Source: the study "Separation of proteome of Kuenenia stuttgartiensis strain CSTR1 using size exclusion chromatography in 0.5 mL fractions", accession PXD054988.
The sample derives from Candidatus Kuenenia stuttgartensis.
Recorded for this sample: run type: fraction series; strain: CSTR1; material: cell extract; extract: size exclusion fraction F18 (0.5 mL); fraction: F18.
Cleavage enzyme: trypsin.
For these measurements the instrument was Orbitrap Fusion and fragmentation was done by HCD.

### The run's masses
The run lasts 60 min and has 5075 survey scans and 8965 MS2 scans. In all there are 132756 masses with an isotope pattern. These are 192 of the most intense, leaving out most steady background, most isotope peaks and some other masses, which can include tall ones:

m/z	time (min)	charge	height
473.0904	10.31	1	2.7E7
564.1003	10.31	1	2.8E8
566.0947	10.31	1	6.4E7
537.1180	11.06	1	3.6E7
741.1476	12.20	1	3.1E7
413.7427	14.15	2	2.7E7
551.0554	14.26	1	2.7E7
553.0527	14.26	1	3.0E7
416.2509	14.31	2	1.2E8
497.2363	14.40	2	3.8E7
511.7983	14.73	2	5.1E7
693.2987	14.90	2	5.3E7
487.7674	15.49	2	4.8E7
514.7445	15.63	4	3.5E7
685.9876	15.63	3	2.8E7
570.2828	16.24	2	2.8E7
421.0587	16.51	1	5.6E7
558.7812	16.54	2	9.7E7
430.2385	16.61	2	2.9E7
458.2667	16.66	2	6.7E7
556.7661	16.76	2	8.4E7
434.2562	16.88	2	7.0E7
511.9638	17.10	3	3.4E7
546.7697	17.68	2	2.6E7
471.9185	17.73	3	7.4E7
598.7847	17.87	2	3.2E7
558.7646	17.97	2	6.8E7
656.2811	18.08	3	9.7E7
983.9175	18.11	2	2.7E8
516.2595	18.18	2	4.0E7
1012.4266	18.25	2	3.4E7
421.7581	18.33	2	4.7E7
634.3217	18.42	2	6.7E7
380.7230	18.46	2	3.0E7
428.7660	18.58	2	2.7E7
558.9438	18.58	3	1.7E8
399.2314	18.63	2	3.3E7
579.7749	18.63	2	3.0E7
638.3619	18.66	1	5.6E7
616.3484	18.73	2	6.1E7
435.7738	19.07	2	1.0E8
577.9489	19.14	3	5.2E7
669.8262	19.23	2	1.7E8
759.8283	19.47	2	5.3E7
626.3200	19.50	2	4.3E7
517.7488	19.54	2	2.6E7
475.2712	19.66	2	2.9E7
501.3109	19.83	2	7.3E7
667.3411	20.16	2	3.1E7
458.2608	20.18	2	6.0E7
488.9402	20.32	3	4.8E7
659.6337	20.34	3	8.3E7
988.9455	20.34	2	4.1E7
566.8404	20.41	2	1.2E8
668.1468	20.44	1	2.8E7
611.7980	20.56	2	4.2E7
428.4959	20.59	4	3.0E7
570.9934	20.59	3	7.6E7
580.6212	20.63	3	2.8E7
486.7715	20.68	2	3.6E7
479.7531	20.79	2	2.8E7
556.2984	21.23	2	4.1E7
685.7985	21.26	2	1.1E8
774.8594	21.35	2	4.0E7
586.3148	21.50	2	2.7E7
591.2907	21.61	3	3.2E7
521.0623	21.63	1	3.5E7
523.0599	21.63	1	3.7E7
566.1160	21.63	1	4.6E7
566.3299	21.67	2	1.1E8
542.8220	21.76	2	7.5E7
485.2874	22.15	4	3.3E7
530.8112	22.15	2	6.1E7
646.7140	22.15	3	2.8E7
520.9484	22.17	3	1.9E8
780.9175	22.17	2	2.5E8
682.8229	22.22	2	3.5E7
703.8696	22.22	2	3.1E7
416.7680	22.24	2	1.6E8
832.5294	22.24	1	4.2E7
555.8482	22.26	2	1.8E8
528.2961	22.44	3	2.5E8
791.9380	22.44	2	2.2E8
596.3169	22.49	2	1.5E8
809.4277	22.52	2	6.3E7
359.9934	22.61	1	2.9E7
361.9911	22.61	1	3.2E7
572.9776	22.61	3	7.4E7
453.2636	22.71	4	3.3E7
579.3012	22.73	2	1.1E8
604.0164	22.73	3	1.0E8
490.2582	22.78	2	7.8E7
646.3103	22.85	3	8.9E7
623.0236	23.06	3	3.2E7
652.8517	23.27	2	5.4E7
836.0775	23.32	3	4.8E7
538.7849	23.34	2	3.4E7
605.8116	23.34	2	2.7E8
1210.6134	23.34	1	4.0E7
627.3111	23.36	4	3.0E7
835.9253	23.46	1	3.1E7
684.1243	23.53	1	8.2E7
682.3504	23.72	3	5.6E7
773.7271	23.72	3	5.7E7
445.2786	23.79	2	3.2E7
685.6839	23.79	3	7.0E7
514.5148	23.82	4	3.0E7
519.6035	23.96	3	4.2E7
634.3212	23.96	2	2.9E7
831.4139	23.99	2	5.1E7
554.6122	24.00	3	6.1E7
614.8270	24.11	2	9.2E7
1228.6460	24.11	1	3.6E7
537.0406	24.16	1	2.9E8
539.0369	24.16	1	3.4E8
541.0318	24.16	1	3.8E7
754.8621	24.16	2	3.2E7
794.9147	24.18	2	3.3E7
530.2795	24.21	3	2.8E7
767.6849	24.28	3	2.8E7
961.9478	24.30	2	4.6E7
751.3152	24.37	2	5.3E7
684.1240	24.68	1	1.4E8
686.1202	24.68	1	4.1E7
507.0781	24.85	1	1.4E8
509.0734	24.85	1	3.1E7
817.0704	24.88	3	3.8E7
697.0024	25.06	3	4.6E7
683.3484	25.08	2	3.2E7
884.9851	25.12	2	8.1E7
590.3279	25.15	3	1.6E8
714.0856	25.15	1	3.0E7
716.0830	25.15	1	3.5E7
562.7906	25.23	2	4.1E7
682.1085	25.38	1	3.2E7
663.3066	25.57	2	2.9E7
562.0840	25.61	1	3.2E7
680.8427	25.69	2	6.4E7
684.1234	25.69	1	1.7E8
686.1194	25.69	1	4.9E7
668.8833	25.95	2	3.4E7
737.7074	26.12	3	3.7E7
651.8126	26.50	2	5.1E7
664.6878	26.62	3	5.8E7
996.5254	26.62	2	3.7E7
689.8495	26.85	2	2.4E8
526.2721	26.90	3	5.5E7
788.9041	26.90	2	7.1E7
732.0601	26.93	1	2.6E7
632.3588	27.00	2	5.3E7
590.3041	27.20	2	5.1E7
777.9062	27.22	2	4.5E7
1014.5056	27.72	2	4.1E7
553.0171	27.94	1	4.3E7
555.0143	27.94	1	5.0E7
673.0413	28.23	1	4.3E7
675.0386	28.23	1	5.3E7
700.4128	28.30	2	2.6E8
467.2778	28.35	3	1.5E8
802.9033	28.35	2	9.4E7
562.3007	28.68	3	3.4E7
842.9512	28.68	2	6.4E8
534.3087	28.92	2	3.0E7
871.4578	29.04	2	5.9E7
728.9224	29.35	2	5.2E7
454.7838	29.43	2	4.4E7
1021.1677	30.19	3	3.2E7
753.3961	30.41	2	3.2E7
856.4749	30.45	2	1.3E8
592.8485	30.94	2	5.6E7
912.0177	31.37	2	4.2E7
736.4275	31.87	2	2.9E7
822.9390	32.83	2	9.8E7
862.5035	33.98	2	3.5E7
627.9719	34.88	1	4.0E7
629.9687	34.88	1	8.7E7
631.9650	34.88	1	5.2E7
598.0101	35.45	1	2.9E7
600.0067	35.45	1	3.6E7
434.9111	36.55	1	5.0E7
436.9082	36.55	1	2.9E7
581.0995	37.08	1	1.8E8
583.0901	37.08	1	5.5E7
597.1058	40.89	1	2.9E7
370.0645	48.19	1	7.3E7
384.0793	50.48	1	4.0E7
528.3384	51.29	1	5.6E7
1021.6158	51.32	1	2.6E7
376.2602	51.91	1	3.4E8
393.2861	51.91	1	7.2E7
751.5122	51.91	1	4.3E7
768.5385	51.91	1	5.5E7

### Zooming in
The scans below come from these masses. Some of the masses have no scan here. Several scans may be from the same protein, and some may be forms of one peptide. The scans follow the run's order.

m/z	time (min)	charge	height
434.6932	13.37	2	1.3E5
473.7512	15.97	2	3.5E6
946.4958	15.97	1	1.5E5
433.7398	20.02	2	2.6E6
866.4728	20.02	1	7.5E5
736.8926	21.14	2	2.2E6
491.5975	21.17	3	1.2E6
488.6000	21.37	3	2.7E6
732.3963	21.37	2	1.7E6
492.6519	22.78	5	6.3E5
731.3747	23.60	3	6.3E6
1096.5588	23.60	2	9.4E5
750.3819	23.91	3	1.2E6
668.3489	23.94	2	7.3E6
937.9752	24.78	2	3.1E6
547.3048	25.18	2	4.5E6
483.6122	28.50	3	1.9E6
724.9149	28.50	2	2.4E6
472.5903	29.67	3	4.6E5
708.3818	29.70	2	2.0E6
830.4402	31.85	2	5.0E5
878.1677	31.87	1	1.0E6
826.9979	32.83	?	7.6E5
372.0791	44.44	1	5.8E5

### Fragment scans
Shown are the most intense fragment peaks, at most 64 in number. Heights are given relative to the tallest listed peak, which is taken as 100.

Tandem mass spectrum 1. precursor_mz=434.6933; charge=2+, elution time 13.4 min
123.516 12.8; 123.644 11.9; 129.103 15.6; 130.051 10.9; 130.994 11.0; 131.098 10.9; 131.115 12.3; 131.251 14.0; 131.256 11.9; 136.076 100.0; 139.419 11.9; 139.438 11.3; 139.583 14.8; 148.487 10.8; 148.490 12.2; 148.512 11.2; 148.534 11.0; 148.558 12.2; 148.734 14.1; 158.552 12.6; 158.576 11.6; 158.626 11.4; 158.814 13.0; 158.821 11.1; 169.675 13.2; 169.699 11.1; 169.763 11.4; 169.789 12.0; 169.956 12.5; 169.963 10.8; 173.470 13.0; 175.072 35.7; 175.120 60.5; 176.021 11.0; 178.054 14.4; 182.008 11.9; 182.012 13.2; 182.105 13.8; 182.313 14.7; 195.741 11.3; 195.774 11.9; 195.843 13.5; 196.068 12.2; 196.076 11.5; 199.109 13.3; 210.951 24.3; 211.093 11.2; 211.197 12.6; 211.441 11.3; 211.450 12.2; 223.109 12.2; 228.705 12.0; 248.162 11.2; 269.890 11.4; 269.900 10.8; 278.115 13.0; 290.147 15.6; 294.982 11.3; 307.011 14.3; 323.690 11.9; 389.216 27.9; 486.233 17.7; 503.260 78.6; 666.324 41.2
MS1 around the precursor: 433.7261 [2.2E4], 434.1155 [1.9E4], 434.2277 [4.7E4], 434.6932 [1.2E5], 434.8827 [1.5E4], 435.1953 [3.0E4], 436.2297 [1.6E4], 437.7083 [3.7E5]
Proposed peptide: DSYNVDR
Certainty: firm, 99%
Protein: Histidinol-phosphate aminotransferase (hisC, A0A2C9CC12, Kuenenia stuttgartiensis)
Matched peaks: [(136.076, "immonium Y"), (175.072, "a2+"), (175.120, "y1+"), (290.147, "y2+"), (389.216, "y3+"), (486.233, "y4-NH3+"), (503.260, "y4+"), (666.324, "y5+")]

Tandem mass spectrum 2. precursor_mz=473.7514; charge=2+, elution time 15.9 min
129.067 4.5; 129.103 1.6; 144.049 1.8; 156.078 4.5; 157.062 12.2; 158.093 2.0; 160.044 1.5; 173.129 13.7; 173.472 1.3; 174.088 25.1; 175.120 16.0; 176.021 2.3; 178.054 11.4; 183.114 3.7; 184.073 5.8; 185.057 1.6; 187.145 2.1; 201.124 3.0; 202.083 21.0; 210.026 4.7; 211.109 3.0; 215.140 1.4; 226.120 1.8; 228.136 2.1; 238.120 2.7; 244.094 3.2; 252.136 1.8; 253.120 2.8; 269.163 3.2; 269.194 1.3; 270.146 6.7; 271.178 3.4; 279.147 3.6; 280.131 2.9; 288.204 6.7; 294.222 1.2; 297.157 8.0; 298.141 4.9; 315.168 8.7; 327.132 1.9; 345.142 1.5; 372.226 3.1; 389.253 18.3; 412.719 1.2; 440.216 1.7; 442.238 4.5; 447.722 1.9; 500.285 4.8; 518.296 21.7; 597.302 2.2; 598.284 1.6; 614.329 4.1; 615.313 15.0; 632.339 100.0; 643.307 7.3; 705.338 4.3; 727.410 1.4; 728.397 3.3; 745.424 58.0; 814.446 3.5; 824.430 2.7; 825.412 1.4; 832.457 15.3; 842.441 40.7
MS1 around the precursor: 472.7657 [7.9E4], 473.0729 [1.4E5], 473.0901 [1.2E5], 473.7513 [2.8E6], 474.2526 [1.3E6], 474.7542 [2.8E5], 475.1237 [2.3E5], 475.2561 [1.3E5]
Proposed peptide: NSLNETLR
Certainty: firm, 99%
Protein: Histidinol-phosphate aminotransferase (hisC, A0A2C9CC12, Kuenenia stuttgartiensis)
Matched peaks: [(158.093, "y1-NH3+"), (173.129, "int SL-CO"), (174.088, "a2+"), (175.120, "y1+"), (183.114, "int SL-H2O"), (184.073, "b2-H2O+"), (185.057, "b2-NH3+"), (187.145, "int TL-CO"), (201.124, "int SL"), (202.083, "b2+"), (215.140, "int TL"), (228.136, "int LN"), (244.094, "int NE"), (271.178, "y2-NH3+"), (288.204, "y2+"), (297.157, "b3-H2O+"), (298.141, "b3-NH3+"), (315.168, "b3+"), (327.132, "int NET-H2O"), (345.142, "int NET"), (372.226, "y3-NH3+"), (389.253, "y3+"), (500.285, "y4-H2O+"), (518.296, "y4+"), (614.329, "y5-H2O+"), (615.313, "y5-NH3+"), (632.339, "y5+"), (727.410, "y6-H2O+"), (728.397, "y6-NH3+"), (745.424, "y6+"), (814.446, "y7-H2O+"), (832.457, "y7+")]

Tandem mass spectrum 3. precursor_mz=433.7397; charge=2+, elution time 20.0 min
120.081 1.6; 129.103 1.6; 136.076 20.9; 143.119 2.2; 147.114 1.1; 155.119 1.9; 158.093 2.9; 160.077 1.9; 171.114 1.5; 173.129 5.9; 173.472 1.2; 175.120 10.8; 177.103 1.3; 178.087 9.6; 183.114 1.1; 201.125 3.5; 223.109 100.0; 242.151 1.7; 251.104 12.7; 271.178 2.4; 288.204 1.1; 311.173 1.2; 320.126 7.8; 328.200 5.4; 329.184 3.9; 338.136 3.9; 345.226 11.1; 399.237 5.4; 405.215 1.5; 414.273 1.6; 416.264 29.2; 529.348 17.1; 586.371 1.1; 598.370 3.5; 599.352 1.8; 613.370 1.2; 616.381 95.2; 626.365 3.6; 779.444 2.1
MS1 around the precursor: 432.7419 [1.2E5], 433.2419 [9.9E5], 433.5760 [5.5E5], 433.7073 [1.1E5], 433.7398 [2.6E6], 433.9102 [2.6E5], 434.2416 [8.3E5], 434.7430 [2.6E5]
Proposed peptide: SYSLAGIR
Certainty: firm, 99%
Protein: Histidinol-phosphate aminotransferase (hisC, A0A2C9CC12, Kuenenia stuttgartiensis)
Matched peaks: [(136.076, "immonium Y"), (143.119, "int GI-CO"), (158.093, "y1-NH3+"), (171.114, "int GI"), (173.129, "int SL-CO"), (175.120, "y1+"), (183.114, "int SL-H2O"), (201.125, "int SL"), (223.109, "a2+"), (242.151, "int LAG"), (251.104, "b2+"), (271.178, "y2-NH3+"), (288.204, "y2+"), (320.126, "b3-H2O+"), (328.200, "y3-NH3+"), (329.184, "int SLAG"), (338.136, "b3+"), (345.226, "y3+"), (399.237, "y4-NH3+"), (416.264, "y4+"), (529.348, "y5+"), (598.370, "y6-H2O+"), (599.352, "y6-NH3+"), (616.381, "y6+"), (779.444, "y7+")]

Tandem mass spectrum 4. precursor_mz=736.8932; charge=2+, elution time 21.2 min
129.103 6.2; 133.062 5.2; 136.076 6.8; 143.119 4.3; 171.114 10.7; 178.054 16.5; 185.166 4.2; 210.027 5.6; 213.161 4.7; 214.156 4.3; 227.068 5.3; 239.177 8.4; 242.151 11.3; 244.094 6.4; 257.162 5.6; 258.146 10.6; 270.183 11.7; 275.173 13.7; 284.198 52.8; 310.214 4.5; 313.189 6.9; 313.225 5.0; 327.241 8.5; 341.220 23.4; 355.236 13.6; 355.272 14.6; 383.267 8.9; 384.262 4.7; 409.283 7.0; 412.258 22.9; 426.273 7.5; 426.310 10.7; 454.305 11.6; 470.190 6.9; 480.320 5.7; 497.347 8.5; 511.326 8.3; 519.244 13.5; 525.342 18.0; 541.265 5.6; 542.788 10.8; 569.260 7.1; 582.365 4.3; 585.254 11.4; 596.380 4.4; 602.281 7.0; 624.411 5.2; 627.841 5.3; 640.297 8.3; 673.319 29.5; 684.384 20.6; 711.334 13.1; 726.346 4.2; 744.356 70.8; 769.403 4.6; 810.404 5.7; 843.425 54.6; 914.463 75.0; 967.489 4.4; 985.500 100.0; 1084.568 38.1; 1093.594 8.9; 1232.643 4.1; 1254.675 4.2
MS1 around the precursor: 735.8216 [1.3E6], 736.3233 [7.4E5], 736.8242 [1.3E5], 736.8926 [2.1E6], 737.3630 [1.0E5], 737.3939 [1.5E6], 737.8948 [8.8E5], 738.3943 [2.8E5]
Proposed peptide: no reliable match

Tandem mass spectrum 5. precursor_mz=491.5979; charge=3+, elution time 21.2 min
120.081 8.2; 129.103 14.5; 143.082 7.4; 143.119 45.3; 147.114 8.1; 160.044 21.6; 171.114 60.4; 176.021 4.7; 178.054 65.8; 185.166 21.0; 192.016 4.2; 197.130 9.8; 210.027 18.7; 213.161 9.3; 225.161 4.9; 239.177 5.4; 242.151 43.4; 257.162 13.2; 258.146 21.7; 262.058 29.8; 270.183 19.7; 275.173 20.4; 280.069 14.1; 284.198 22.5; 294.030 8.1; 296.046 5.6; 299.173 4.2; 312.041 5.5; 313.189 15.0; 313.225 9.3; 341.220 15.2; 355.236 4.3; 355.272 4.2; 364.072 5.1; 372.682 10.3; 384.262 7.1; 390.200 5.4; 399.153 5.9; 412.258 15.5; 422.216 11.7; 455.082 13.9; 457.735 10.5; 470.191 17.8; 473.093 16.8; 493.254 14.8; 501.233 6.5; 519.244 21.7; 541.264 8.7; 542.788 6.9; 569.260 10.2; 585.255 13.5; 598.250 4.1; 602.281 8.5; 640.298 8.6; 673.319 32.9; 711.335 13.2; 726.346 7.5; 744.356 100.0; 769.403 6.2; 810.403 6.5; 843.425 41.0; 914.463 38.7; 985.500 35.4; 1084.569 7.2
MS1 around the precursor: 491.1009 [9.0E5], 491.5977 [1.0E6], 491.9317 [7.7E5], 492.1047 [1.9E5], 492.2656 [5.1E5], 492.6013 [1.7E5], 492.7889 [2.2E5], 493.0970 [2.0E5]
Proposed peptide: no confident match

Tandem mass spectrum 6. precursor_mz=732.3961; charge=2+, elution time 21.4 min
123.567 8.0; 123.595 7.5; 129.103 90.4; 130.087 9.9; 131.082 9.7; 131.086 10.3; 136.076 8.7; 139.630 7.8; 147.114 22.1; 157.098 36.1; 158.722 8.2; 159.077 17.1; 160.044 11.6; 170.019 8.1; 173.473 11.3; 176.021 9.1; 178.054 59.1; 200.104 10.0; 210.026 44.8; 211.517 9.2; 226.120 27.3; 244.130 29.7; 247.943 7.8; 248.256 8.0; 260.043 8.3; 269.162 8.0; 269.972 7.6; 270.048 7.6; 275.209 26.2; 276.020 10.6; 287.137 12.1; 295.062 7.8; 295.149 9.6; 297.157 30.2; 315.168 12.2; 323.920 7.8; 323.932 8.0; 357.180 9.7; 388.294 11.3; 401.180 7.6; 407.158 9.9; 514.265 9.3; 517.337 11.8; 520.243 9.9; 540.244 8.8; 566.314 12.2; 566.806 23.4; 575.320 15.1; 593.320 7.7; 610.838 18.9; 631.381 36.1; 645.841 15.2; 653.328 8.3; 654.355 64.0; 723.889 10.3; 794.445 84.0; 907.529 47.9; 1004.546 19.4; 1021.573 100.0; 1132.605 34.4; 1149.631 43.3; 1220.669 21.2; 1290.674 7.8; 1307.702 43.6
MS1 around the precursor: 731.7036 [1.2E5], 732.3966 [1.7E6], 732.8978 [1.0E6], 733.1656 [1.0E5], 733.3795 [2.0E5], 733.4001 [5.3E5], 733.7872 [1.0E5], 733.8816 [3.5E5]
Proposed peptide: GVSAQNLYNELKK
Certainty: firm, 99%
Protein: Histidinol-phosphate aminotransferase (hisC, A0A2C9CC12, Kuenenia stuttgartiensis)
Matched peaks: [(129.103, "a2+"), (130.087, "y1-NH3+"), (131.082, "int SA-CO"), (136.076, "immonium Y"), (147.114, "y1+"), (157.098, "b2+"), (159.077, "int SA"), (200.104, "int AQ"), (226.120, "b3-H2O+"), (244.130, "b3+"), (275.209, "y2+"), (287.137, "int SAQ"), (297.157, "b4-H2O+"), (315.168, "b4+"), (357.180, "int NEL"), (388.294, "y3+"), (401.180, "int SAQN"), (407.158, "int YNE"), (517.337, "y4+"), (520.243, "int LYNE"), (540.244, "b6-NH3+"), (566.314, "y9-H2O++"), (566.806, "y9-NH3++"), (575.320, "y9++"), (610.838, "y10++"), (631.381, "y5+"), (645.841, "y11-NH3++"), (653.328, "b7-NH3+"), (654.355, "y11++"), (723.889, "p-NH3++"), (794.445, "y6+"), (907.529, "y7+"), (1004.546, "y8-NH3+"), (1021.573, "y8+"), (1132.605, "y9-NH3+"), (1149.631, "y9+"), (1220.669, "y10+"), (1290.674, "y11-NH3+"), (1307.702, "y11+")]

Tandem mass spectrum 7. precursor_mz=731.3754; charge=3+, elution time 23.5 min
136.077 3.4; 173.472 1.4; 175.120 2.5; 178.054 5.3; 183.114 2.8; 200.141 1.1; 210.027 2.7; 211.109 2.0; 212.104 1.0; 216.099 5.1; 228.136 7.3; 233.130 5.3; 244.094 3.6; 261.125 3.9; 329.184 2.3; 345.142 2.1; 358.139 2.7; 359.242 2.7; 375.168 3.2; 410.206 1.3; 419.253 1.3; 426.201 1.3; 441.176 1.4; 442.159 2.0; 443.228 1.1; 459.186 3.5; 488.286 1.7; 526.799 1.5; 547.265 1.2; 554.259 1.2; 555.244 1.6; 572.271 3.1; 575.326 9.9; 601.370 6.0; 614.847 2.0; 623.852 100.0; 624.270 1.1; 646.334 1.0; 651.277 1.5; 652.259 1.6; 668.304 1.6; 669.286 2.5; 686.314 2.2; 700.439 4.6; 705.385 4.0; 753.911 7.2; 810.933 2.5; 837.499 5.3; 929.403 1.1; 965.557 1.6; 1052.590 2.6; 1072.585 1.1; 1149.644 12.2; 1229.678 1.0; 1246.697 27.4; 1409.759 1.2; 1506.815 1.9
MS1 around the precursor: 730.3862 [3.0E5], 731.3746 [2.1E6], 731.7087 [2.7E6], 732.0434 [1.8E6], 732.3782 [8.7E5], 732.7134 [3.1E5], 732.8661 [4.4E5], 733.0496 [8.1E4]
Proposed peptide: LNTNENPYPPSQHVLEAIR
Certainty: firm, 99%
Protein: Histidinol-phosphate aminotransferase (hisC, A0A2C9CC12, Kuenenia stuttgartiensis)
Matched peaks: [(136.077, "immonium Y"), (175.120, "y1+"), (200.141, "a2+"), (211.109, "b2-NH3+"), (212.104, "int NP"), (216.099, "int NT"), (228.136, "b2+"), (233.130, "int PY-CO"), (244.094, "int NE"), (261.125, "int PY"), (329.184, "b3+"), (345.142, "int TNE"), (358.139, "int NEN"), (359.242, "y3+"), (375.168, "int NPY"), (410.206, "int PPSQ"), (419.253, "y7++"), (426.201, "b4-NH3+"), (443.228, "b4+"), (459.186, "int NTNE"), (488.286, "y4+"), (526.799, "y9++"), (547.265, "int PPSQH"), (554.259, "b5-H2O+"), (555.244, "b5-NH3+"), (572.271, "b5+"), (575.326, "y10++"), (601.370, "y5+"), (614.847, "y11-H2O++"), (623.852, "y11++"), (646.334, "int PPSQHV"), (668.304, "b6-H2O+"), (669.286, "b6-NH3+"), (686.314, "b6+"), (700.439, "y6+"), (705.385, "y12++"), (753.911, "y13++"), (810.933, "y14++"), (837.499, "y7+"), (929.403, "b8-NH3+"), (965.557, "y8+"), (1052.590, "y9+"), (1149.644, "y10+"), (1229.678, "y11-NH3+"), (1246.697, "y11+"), (1409.759, "y12+"), (1506.815, "y13+")]

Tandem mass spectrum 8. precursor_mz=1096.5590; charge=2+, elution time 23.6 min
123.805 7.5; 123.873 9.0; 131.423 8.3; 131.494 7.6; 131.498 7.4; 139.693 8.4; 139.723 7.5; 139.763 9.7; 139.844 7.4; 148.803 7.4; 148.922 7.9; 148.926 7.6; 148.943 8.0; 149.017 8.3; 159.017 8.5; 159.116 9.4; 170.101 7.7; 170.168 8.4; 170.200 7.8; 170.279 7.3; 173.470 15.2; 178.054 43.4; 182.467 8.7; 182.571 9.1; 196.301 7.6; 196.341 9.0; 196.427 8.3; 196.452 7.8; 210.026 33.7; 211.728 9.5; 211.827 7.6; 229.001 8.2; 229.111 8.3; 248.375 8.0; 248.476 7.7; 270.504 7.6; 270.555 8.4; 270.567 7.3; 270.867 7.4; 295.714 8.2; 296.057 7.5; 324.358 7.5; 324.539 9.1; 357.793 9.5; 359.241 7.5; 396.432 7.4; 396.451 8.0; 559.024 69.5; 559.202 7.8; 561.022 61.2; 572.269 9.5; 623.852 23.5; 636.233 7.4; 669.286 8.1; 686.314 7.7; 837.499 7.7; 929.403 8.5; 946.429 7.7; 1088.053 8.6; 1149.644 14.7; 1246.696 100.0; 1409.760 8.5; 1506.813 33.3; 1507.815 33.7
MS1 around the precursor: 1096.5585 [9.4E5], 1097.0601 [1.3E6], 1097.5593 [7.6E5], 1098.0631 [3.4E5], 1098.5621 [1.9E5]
Same neutral mass as scan 7, at another charge and at about the same time. Shared peaks include that scan's b6+, y3+, y7+, y10+, y11+, y11++, y12+ and y13+.
Proposed peptide: LNTNENPYPPSQHVLEAIR
Certainty: good, 90%
Protein: Histidinol-phosphate aminotransferase (hisC, A0A2C9CC12, Kuenenia stuttgartiensis)
Matched peaks: [(359.241, "y3+"), (572.269, "b5+"), (623.852, "y11++"), (669.286, "b6-NH3+"), (686.314, "b6+"), (837.499, "y7+"), (929.403, "b8-NH3+"), (946.429, "b8+"), (1088.053, "p-NH3++"), (1149.644, "y10+"), (1246.696, "y11+"), (1409.760, "y12+"), (1506.813, "y13+"), (1507.815, "y13+ M+1")]

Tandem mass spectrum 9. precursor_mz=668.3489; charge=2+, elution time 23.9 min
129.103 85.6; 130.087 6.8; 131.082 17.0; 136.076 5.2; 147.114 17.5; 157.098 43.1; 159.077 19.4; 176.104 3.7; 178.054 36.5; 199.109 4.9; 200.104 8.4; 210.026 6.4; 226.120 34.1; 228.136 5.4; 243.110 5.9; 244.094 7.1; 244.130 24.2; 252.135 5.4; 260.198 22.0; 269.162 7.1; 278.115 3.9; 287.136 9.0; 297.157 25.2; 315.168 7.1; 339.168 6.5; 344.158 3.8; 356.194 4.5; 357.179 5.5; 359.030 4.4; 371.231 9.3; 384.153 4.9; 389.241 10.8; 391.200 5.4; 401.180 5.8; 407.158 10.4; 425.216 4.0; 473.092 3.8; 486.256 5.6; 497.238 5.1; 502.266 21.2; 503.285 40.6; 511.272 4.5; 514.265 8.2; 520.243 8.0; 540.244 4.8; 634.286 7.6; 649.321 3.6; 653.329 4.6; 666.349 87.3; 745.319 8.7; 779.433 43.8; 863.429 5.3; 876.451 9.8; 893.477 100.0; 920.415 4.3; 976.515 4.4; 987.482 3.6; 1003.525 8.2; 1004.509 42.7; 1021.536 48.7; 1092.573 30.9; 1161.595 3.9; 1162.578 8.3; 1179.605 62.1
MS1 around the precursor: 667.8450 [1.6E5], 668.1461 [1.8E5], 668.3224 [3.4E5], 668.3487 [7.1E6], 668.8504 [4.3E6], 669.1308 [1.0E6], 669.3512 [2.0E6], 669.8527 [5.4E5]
Compared with scan 6, the neutral mass is about 128.09 Da lighter. Shared peaks include that scan's b2+, b3+, b4+ and y1+. Shifted by that mass: that scan's y3+ to 260.198 (y2+ here), y4+ to 389.241 (y3+ here), y5+ to 503.285 (y4+ here), y6+ to 666.349 (y5+ here), y7+ to 779.433 (y6+ here).
Proposed peptide: GVSAQNLYNELK
Certainty: firm, 99%
Protein: Histidinol-phosphate aminotransferase (hisC, A0A2C9CC12, Kuenenia stuttgartiensis)
Matched peaks: [(129.103, "a2+"), (130.087, "y1-NH3+"), (131.082, "int SA-CO"), (136.076, "immonium Y"), (147.114, "y1+"), (157.098, "b2+"), (159.077, "int SA"), (200.104, "int AQ"), (226.120, "b3-H2O+"), (228.136, "int NL"), (243.110, "int QN"), (244.094, "int NE"), (244.130, "b3+"), (260.198, "y2+"), (278.115, "int YN"), (287.136, "int SAQ"), (297.157, "b4-H2O+"), (315.168, "b4+"), (339.168, "int NEL-H2O"), (356.194, "int QNL"), (357.179, "int NEL"), (371.231, "y3-H2O+"), (389.241, "y3+"), (391.200, "int NLY"), (401.180, "int SAQN"), (407.158, "int YNE"), (425.216, "b5-H2O+"), (486.256, "y4-NH3+"), (502.266, "y8-H2O++"), (503.285, "y4+"), (511.272, "y8++"), (520.243, "int LYNE"), (540.244, "b6-NH3+"), (649.321, "y5-NH3+"), (653.329, "b7-NH3+"), (666.349, "y5+"), (779.433, "y6+"), (876.451, "y7-NH3+"), (893.477, "y7+"), (1003.525, "y8-H2O+"), (1004.509, "y8-NH3+"), (1021.536, "y8+"), (1092.573, "y9+"), (1161.595, "y10-H2O+"), (1162.578, "y10-NH3+"), (1179.605, "y10+")]

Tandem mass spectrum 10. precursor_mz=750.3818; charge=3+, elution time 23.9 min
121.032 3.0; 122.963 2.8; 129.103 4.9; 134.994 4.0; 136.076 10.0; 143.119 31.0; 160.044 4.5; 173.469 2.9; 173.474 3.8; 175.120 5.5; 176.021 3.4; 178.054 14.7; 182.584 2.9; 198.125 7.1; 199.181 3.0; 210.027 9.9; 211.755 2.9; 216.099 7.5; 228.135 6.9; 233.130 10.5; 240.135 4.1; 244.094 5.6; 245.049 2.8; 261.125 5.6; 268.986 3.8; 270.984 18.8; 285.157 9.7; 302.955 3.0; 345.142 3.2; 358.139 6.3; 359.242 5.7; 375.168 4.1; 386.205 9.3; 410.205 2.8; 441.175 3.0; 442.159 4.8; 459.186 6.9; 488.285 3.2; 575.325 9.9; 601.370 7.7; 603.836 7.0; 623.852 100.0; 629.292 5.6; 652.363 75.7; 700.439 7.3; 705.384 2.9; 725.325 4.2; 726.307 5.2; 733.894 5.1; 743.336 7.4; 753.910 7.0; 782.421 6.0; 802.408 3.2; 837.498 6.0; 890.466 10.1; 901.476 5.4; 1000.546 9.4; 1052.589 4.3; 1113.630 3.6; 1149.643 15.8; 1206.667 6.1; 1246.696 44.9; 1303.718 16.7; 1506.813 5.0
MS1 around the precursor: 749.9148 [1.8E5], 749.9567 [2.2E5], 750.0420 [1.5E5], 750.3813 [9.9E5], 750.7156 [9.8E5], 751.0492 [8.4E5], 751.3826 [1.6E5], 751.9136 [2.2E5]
Against scan 7, the neutral mass is about 57.02 Da heavier. The peaks in common include that scan's y9+, y10+, y10++, y11+, y11++, y12++, y13+ and y13++. Moved by the same mass: that scan's b2+ to 285.157, b3+ to 386.205, b5+ to 629.292, b6+ to 743.336.
Proposed peptide: [+57.0215]-LNTNENPYPPSQHVLEAIR
Certainty: fair, 70%
Other possibilities: other (speculative, 30%)
Protein: Histidinol-phosphate aminotransferase (hisC, A0A2C9CC12, Kuenenia stuttgartiensis), if the peptide is right
Matched peaks: [(136.076, "immonium Y"), (143.119, "a1+"), (175.120, "y1+"), (216.099, "int NT"), (233.130, "int PY-CO"), (244.094, "int NE"), (261.125, "int PY"), (285.157, "b2+"), (345.142, "int TNE"), (358.139, "int NEN"), (359.242, "y3+"), (375.168, "int NPY"), (386.205, "b3+"), (410.205, "int PPSQ"), (459.186, "int NTNE"), (488.285, "y4+"), (575.325, "y10++"), (601.370, "y5+"), (623.852, "y11++"), (629.292, "b5+"), (700.439, "y6+"), (705.384, "y12++"), (725.325, "b6-H2O+"), (726.307, "b6-NH3+"), (743.336, "b6+"), (753.910, "y13++"), (837.498, "y7+"), (1052.589, "y9+"), (1149.643, "y10+"), (1246.696, "y11+"), (1506.813, "y13+")]

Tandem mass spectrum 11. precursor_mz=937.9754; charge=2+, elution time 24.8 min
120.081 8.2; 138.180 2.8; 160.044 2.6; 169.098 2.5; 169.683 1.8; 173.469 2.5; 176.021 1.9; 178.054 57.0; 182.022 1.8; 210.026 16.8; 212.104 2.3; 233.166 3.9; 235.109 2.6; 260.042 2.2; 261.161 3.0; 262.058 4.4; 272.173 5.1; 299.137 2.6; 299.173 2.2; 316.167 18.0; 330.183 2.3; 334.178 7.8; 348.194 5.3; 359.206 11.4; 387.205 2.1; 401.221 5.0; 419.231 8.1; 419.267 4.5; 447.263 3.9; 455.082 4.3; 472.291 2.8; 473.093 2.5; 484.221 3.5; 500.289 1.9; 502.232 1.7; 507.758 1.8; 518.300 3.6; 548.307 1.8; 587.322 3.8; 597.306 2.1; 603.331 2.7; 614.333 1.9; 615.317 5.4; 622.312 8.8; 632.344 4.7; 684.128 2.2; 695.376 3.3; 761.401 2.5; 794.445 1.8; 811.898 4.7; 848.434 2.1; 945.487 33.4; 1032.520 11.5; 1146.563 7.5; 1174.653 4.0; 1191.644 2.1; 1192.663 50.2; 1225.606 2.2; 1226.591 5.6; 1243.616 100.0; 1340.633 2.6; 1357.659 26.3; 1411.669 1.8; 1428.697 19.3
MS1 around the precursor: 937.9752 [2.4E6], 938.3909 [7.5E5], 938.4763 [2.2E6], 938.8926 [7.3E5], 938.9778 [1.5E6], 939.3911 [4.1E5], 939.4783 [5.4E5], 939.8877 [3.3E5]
Proposed peptide: VSFIANPNSPSGTMISPR
Certainty: firm, 99%
Protein: Histidinol-phosphate aminotransferase (hisC, A0A2C9CC12, Kuenenia stuttgartiensis)
Matched peaks: [(120.081, "immonium F"), (169.098, "b2-H2O+"), (212.104, "int NP"), (233.166, "int FI-CO"), (235.109, "int SF"), (261.161, "int FI"), (272.173, "y2+"), (299.137, "int PNS"), (299.173, "int IAN"), (316.167, "b3-H2O+"), (330.183, "int SFI-H2O"), (334.178, "b3+"), (348.194, "int SFI"), (359.206, "y3+"), (419.231, "int SFIA"), (419.267, "a4+"), (447.263, "b4+"), (472.291, "y4+"), (500.289, "b5-H2O+"), (507.758, "y10-H2O++"), (518.300, "b5+"), (603.331, "y5+"), (614.333, "b6-H2O+"), (615.317, "b6-NH3+"), (622.312, "y12++"), (632.344, "b6+"), (761.401, "y7+"), (848.434, "y8+"), (945.487, "y9+"), (1032.520, "y10+"), (1146.563, "y11+"), (1225.606, "y12-H2O+"), (1226.591, "y12-NH3+"), (1243.616, "y12+"), (1340.633, "y13-NH3+"), (1357.659, "y13+"), (1411.669, "y14-NH3+"), (1428.697, "y14+")]

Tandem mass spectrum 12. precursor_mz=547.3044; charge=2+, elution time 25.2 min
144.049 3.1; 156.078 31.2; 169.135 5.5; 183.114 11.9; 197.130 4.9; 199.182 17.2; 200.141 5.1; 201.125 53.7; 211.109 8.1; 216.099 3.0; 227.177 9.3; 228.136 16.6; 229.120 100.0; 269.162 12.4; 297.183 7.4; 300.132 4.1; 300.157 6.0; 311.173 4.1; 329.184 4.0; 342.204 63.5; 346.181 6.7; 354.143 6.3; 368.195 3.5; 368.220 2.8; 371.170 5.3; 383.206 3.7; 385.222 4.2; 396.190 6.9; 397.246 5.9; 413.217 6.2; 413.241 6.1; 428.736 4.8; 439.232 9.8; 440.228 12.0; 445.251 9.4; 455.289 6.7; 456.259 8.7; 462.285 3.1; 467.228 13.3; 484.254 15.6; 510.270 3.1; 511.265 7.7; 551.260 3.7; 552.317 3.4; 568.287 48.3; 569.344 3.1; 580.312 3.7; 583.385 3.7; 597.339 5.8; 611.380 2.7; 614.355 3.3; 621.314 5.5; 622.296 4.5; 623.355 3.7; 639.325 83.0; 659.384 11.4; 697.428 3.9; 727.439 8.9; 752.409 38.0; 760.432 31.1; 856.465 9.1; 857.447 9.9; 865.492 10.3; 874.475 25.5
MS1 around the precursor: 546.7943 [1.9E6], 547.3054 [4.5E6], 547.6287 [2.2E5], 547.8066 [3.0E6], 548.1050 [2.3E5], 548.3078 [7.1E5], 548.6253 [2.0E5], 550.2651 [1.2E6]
Proposed peptide: DLLIAGAGNIH
Certainty: firm, 99%
Protein: Histidinol-phosphate aminotransferase (hisC, A0A2C9CC12, Kuenenia stuttgartiensis)
Matched peaks: [(156.078, "y1+"), (199.182, "int LL-CO"), (200.141, "int NI-CO"), (201.125, "a2+"), (211.109, "b2-H2O+"), (227.177, "int LL"), (228.136, "int NI"), (229.120, "b2+"), (269.162, "y2+"), (300.132, "int GAGN"), (342.204, "b3+"), (368.195, "y8-NH3++"), (383.206, "y3+"), (440.228, "y4+"), (455.289, "b4+"), (511.265, "y5+"), (551.260, "y6-NH3+"), (568.287, "y6+"), (622.296, "y7-NH3+"), (639.325, "y7+"), (752.409, "y8+"), (865.492, "y9+")]

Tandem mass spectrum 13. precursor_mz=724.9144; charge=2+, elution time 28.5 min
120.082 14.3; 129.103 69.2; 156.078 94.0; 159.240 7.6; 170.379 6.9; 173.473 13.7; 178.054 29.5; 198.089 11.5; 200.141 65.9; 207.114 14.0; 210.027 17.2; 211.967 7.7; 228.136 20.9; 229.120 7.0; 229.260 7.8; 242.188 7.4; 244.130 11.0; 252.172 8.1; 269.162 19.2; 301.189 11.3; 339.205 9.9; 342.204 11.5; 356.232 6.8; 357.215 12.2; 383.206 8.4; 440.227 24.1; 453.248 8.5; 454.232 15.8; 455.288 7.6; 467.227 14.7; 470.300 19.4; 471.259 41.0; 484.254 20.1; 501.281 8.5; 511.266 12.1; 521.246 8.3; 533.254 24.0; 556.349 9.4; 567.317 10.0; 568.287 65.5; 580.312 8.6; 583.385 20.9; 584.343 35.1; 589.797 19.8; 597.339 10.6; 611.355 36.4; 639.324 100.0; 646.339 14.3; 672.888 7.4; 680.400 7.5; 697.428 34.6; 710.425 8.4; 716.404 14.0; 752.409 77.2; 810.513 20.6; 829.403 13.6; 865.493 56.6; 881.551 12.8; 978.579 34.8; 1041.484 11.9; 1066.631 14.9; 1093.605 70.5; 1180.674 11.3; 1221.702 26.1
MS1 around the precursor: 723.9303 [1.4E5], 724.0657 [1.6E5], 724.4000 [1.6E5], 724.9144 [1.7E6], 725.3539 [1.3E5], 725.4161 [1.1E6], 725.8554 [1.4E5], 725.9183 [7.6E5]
Relative to scan 12, this peptide measures about 355.22 Da heavier. Recurring here: scan 12's y2+, y3+, y4+, y5+, y6+, y7+, y8+ and y9+. Shifted by that mass: scan 12's b2+ to 584.343 (b5+ here), b3+ to 697.428 (b6+ here), b4+ to 810.513 (b7+ here).
Proposed peptide: NLKDLLIAGAGNIH
Certainty: firm, 99%
Protein: Histidinol-phosphate aminotransferase (hisC, A0A2C9CC12, Kuenenia stuttgartiensis)
Matched peaks: [(156.078, "y1+"), (200.141, "a2+"), (228.136, "b2+"), (229.120, "int DL"), (242.188, "int LK"), (244.130, "int KD"), (269.162, "y2+"), (339.205, "b3-NH3+"), (342.204, "int DLL"), (356.232, "b3+"), (357.215, "int LKD"), (383.206, "y3+"), (440.227, "y4+"), (453.248, "b4-H2O+"), (454.232, "b4-NH3+"), (455.288, "int DLLI"), (470.300, "int LKDL"), (471.259, "b4+"), (511.266, "y5+"), (556.349, "a5+"), (567.317, "b5-NH3+"), (568.287, "y6+"), (584.343, "b5+"), (611.355, "y12++"), (639.324, "y7+"), (680.400, "b6-NH3+"), (697.428, "b6+"), (716.404, "p-NH3++"), (752.409, "y8+"), (810.513, "b7+"), (865.493, "y9+"), (881.551, "b8+"), (978.579, "y10+"), (1066.631, "b11+"), (1093.605, "y11+"), (1180.674, "b12+"), (1221.702, "y12+")]

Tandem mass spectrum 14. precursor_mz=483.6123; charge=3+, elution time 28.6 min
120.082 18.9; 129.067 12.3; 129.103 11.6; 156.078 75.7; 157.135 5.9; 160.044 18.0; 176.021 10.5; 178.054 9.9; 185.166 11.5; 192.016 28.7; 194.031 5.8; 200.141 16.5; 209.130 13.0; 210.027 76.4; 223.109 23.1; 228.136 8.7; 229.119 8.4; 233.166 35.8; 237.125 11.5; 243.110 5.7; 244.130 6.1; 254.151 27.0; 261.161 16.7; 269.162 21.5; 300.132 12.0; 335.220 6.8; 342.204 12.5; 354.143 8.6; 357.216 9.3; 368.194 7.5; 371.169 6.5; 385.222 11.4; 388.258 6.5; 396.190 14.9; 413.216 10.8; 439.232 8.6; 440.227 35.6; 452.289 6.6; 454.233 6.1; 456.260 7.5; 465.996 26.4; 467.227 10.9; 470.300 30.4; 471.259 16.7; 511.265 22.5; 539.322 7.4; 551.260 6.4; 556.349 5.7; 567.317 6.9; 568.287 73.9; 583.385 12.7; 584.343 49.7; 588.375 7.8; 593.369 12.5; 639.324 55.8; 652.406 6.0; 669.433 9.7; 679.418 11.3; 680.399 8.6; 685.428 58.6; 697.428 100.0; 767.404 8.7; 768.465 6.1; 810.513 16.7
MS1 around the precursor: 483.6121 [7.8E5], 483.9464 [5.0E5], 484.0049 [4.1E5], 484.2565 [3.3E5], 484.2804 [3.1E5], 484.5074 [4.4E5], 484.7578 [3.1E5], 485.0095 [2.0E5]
Same neutral mass as scan 13, in a different charge state and at about the same time. Shared peaks include that scan's b6+, b7+, y1+, y2+, y4+, y5+, y6+ and y7+.
Proposed peptide: NLKDLLIAGAGNIH
Certainty: firm, 99%
Protein: Histidinol-phosphate aminotransferase (hisC, A0A2C9CC12, Kuenenia stuttgartiensis)
Matched peaks: [(129.067, "int AG"), (156.078, "y1+"), (200.141, "a2+"), (228.136, "b2+"), (229.119, "int DL"), (243.110, "int AGN"), (244.130, "int KD"), (269.162, "y2+"), (300.132, "int GAGN"), (342.204, "int DLL"), (357.216, "int LKD"), (368.194, "y8-NH3++"), (440.227, "y4+"), (454.233, "b4-NH3+"), (470.300, "int LKDL"), (471.259, "b4+"), (511.265, "y5+"), (551.260, "y6-NH3+"), (556.349, "a5+"), (567.317, "b5-NH3+"), (568.287, "y6+"), (584.343, "b5+"), (639.324, "y7+"), (669.433, "a6+"), (679.418, "b6-H2O+"), (680.399, "b6-NH3+"), (697.428, "b6+"), (810.513, "b7+")]

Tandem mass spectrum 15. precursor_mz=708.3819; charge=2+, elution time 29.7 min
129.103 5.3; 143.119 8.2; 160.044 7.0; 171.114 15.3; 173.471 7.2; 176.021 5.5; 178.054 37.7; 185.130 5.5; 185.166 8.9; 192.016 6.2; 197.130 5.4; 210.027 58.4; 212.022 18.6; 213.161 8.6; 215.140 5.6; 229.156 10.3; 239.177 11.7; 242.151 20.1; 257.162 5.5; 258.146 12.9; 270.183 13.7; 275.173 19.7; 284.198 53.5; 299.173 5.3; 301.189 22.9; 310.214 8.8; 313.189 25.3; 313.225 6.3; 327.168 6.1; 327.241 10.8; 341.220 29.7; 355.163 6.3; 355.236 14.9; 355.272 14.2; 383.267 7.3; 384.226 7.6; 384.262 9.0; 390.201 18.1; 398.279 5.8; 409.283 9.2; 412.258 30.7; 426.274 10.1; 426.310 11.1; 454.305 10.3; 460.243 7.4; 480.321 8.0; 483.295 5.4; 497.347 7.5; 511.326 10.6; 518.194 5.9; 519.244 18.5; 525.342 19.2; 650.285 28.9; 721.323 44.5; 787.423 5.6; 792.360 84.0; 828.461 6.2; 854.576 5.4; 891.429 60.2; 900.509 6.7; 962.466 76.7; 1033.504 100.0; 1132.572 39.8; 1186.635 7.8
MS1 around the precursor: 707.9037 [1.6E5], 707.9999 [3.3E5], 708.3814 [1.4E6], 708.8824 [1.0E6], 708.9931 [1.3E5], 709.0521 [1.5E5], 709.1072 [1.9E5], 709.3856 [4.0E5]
Proposed peptide: LGIVAAVAAMEDQK
Certainty: firm, 99%
Protein: Histidinol-phosphate aminotransferase (hisC, A0A2C9CC12, Kuenenia stuttgartiensis)
Matched peaks: [(129.103, "y1-H2O+"), (143.119, "a2+"), (171.114, "b2+"), (185.166, "int IV-CO"), (213.161, "int IV"), (242.151, "int VAA"), (257.162, "y2-H2O+"), (258.146, "y2-NH3+"), (270.183, "int GIV"), (275.173, "y2+"), (284.198, "b3+"), (313.189, "int AAVA"), (341.220, "int GIVA"), (355.236, "int IVAA"), (355.272, "a4+"), (383.267, "b4+"), (390.201, "y3+"), (426.310, "a5+"), (454.305, "b5+"), (497.347, "a6+"), (519.244, "y4+"), (525.342, "b6+"), (650.285, "y5+"), (721.323, "y6+"), (792.360, "y7+"), (891.429, "y8+"), (962.466, "y9+"), (1033.504, "y10+"), (1132.572, "y11+")]

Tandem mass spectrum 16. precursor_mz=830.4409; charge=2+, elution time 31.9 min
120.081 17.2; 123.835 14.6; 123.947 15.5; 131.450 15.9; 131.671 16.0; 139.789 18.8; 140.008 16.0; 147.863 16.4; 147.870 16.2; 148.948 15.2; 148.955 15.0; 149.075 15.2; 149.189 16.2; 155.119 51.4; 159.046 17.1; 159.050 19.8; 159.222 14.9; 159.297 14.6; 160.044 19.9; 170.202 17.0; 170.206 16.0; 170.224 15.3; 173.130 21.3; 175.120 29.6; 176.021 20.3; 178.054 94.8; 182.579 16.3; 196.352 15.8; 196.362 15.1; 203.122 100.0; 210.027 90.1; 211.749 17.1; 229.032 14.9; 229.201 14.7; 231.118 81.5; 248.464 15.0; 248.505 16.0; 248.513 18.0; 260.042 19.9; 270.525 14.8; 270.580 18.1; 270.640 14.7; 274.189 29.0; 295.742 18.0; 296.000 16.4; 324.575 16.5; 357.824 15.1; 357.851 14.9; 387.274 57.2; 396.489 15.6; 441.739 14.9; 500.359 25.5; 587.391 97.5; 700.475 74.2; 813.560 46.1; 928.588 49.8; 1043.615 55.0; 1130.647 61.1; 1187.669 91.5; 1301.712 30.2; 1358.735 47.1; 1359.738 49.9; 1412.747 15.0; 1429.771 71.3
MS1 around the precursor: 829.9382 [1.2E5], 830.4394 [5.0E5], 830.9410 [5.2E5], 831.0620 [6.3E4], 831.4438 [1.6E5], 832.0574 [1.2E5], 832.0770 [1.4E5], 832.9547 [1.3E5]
Proposed peptide: VMAGNGSDDLLSIIVR
Certainty: firm, 99%
Protein: Histidinol-phosphate aminotransferase (hisC, A0A2C9CC12, Kuenenia stuttgartiensis)
Matched peaks: [(175.120, "y1+"), (203.122, "a2+"), (231.118, "b2+"), (274.189, "y2+"), (387.274, "y3+"), (500.359, "y4+"), (587.391, "y5+"), (700.475, "y6+"), (813.560, "y7+"), (928.588, "y8+"), (1043.615, "y9+"), (1130.647, "y10+"), (1187.669, "y11+"), (1301.712, "y12+"), (1358.735, "y13+"), (1359.738, "y13+ M+1"), (1412.747, "y14-NH3+"), (1429.771, "y14+")]

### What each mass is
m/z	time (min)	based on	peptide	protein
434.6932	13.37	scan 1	DSYNVDR	hisC
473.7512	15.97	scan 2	NSLNETLR	hisC
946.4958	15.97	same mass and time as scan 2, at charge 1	NSLNETLR	hisC
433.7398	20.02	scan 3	SYSLAGIR	hisC
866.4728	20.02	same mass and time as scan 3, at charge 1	SYSLAGIR	hisC
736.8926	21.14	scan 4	unknown	-
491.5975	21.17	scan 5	unknown	-
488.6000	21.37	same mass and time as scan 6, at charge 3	GVSAQNLYNELKK	hisC
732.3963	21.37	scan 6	GVSAQNLYNELKK	hisC
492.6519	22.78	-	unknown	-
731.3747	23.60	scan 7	LNTNENPYPPSQHVLEAIR	hisC
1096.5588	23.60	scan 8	LNTNENPYPPSQHVLEAIR	hisC
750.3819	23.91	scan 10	[+57.0215]-LNTNENPYPPSQHVLEAIR (uncertain)	hisC, if the peptide is right
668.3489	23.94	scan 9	GVSAQNLYNELK	hisC
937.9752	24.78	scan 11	VSFIANPNSPSGTMISPR	hisC
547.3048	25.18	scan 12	DLLIAGAGNIH	hisC
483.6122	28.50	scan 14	NLKDLLIAGAGNIH	hisC
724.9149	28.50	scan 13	NLKDLLIAGAGNIH	hisC
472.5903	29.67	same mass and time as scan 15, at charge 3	LGIVAAVAAMEDQK	hisC
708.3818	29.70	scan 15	LGIVAAVAAMEDQK	hisC
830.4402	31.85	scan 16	VMAGNGSDDLLSIIVR	hisC
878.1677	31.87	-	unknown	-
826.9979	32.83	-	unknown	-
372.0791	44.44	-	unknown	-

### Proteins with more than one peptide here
- Scans 1, 2, 3, 6, 7, 8, 9, 11, 12, 13, 14, 15 and 16: 11 peptides of Histidinol-phosphate aminotransferase (hisC, A0A2C9CC12, Kuenenia stuttgartiensis). These scans cover residues 28-54, 79-94, 146-163, 209-216, 235-255, 297-309 and 342-355 of its 355 residues. Scan 10 may belong here too.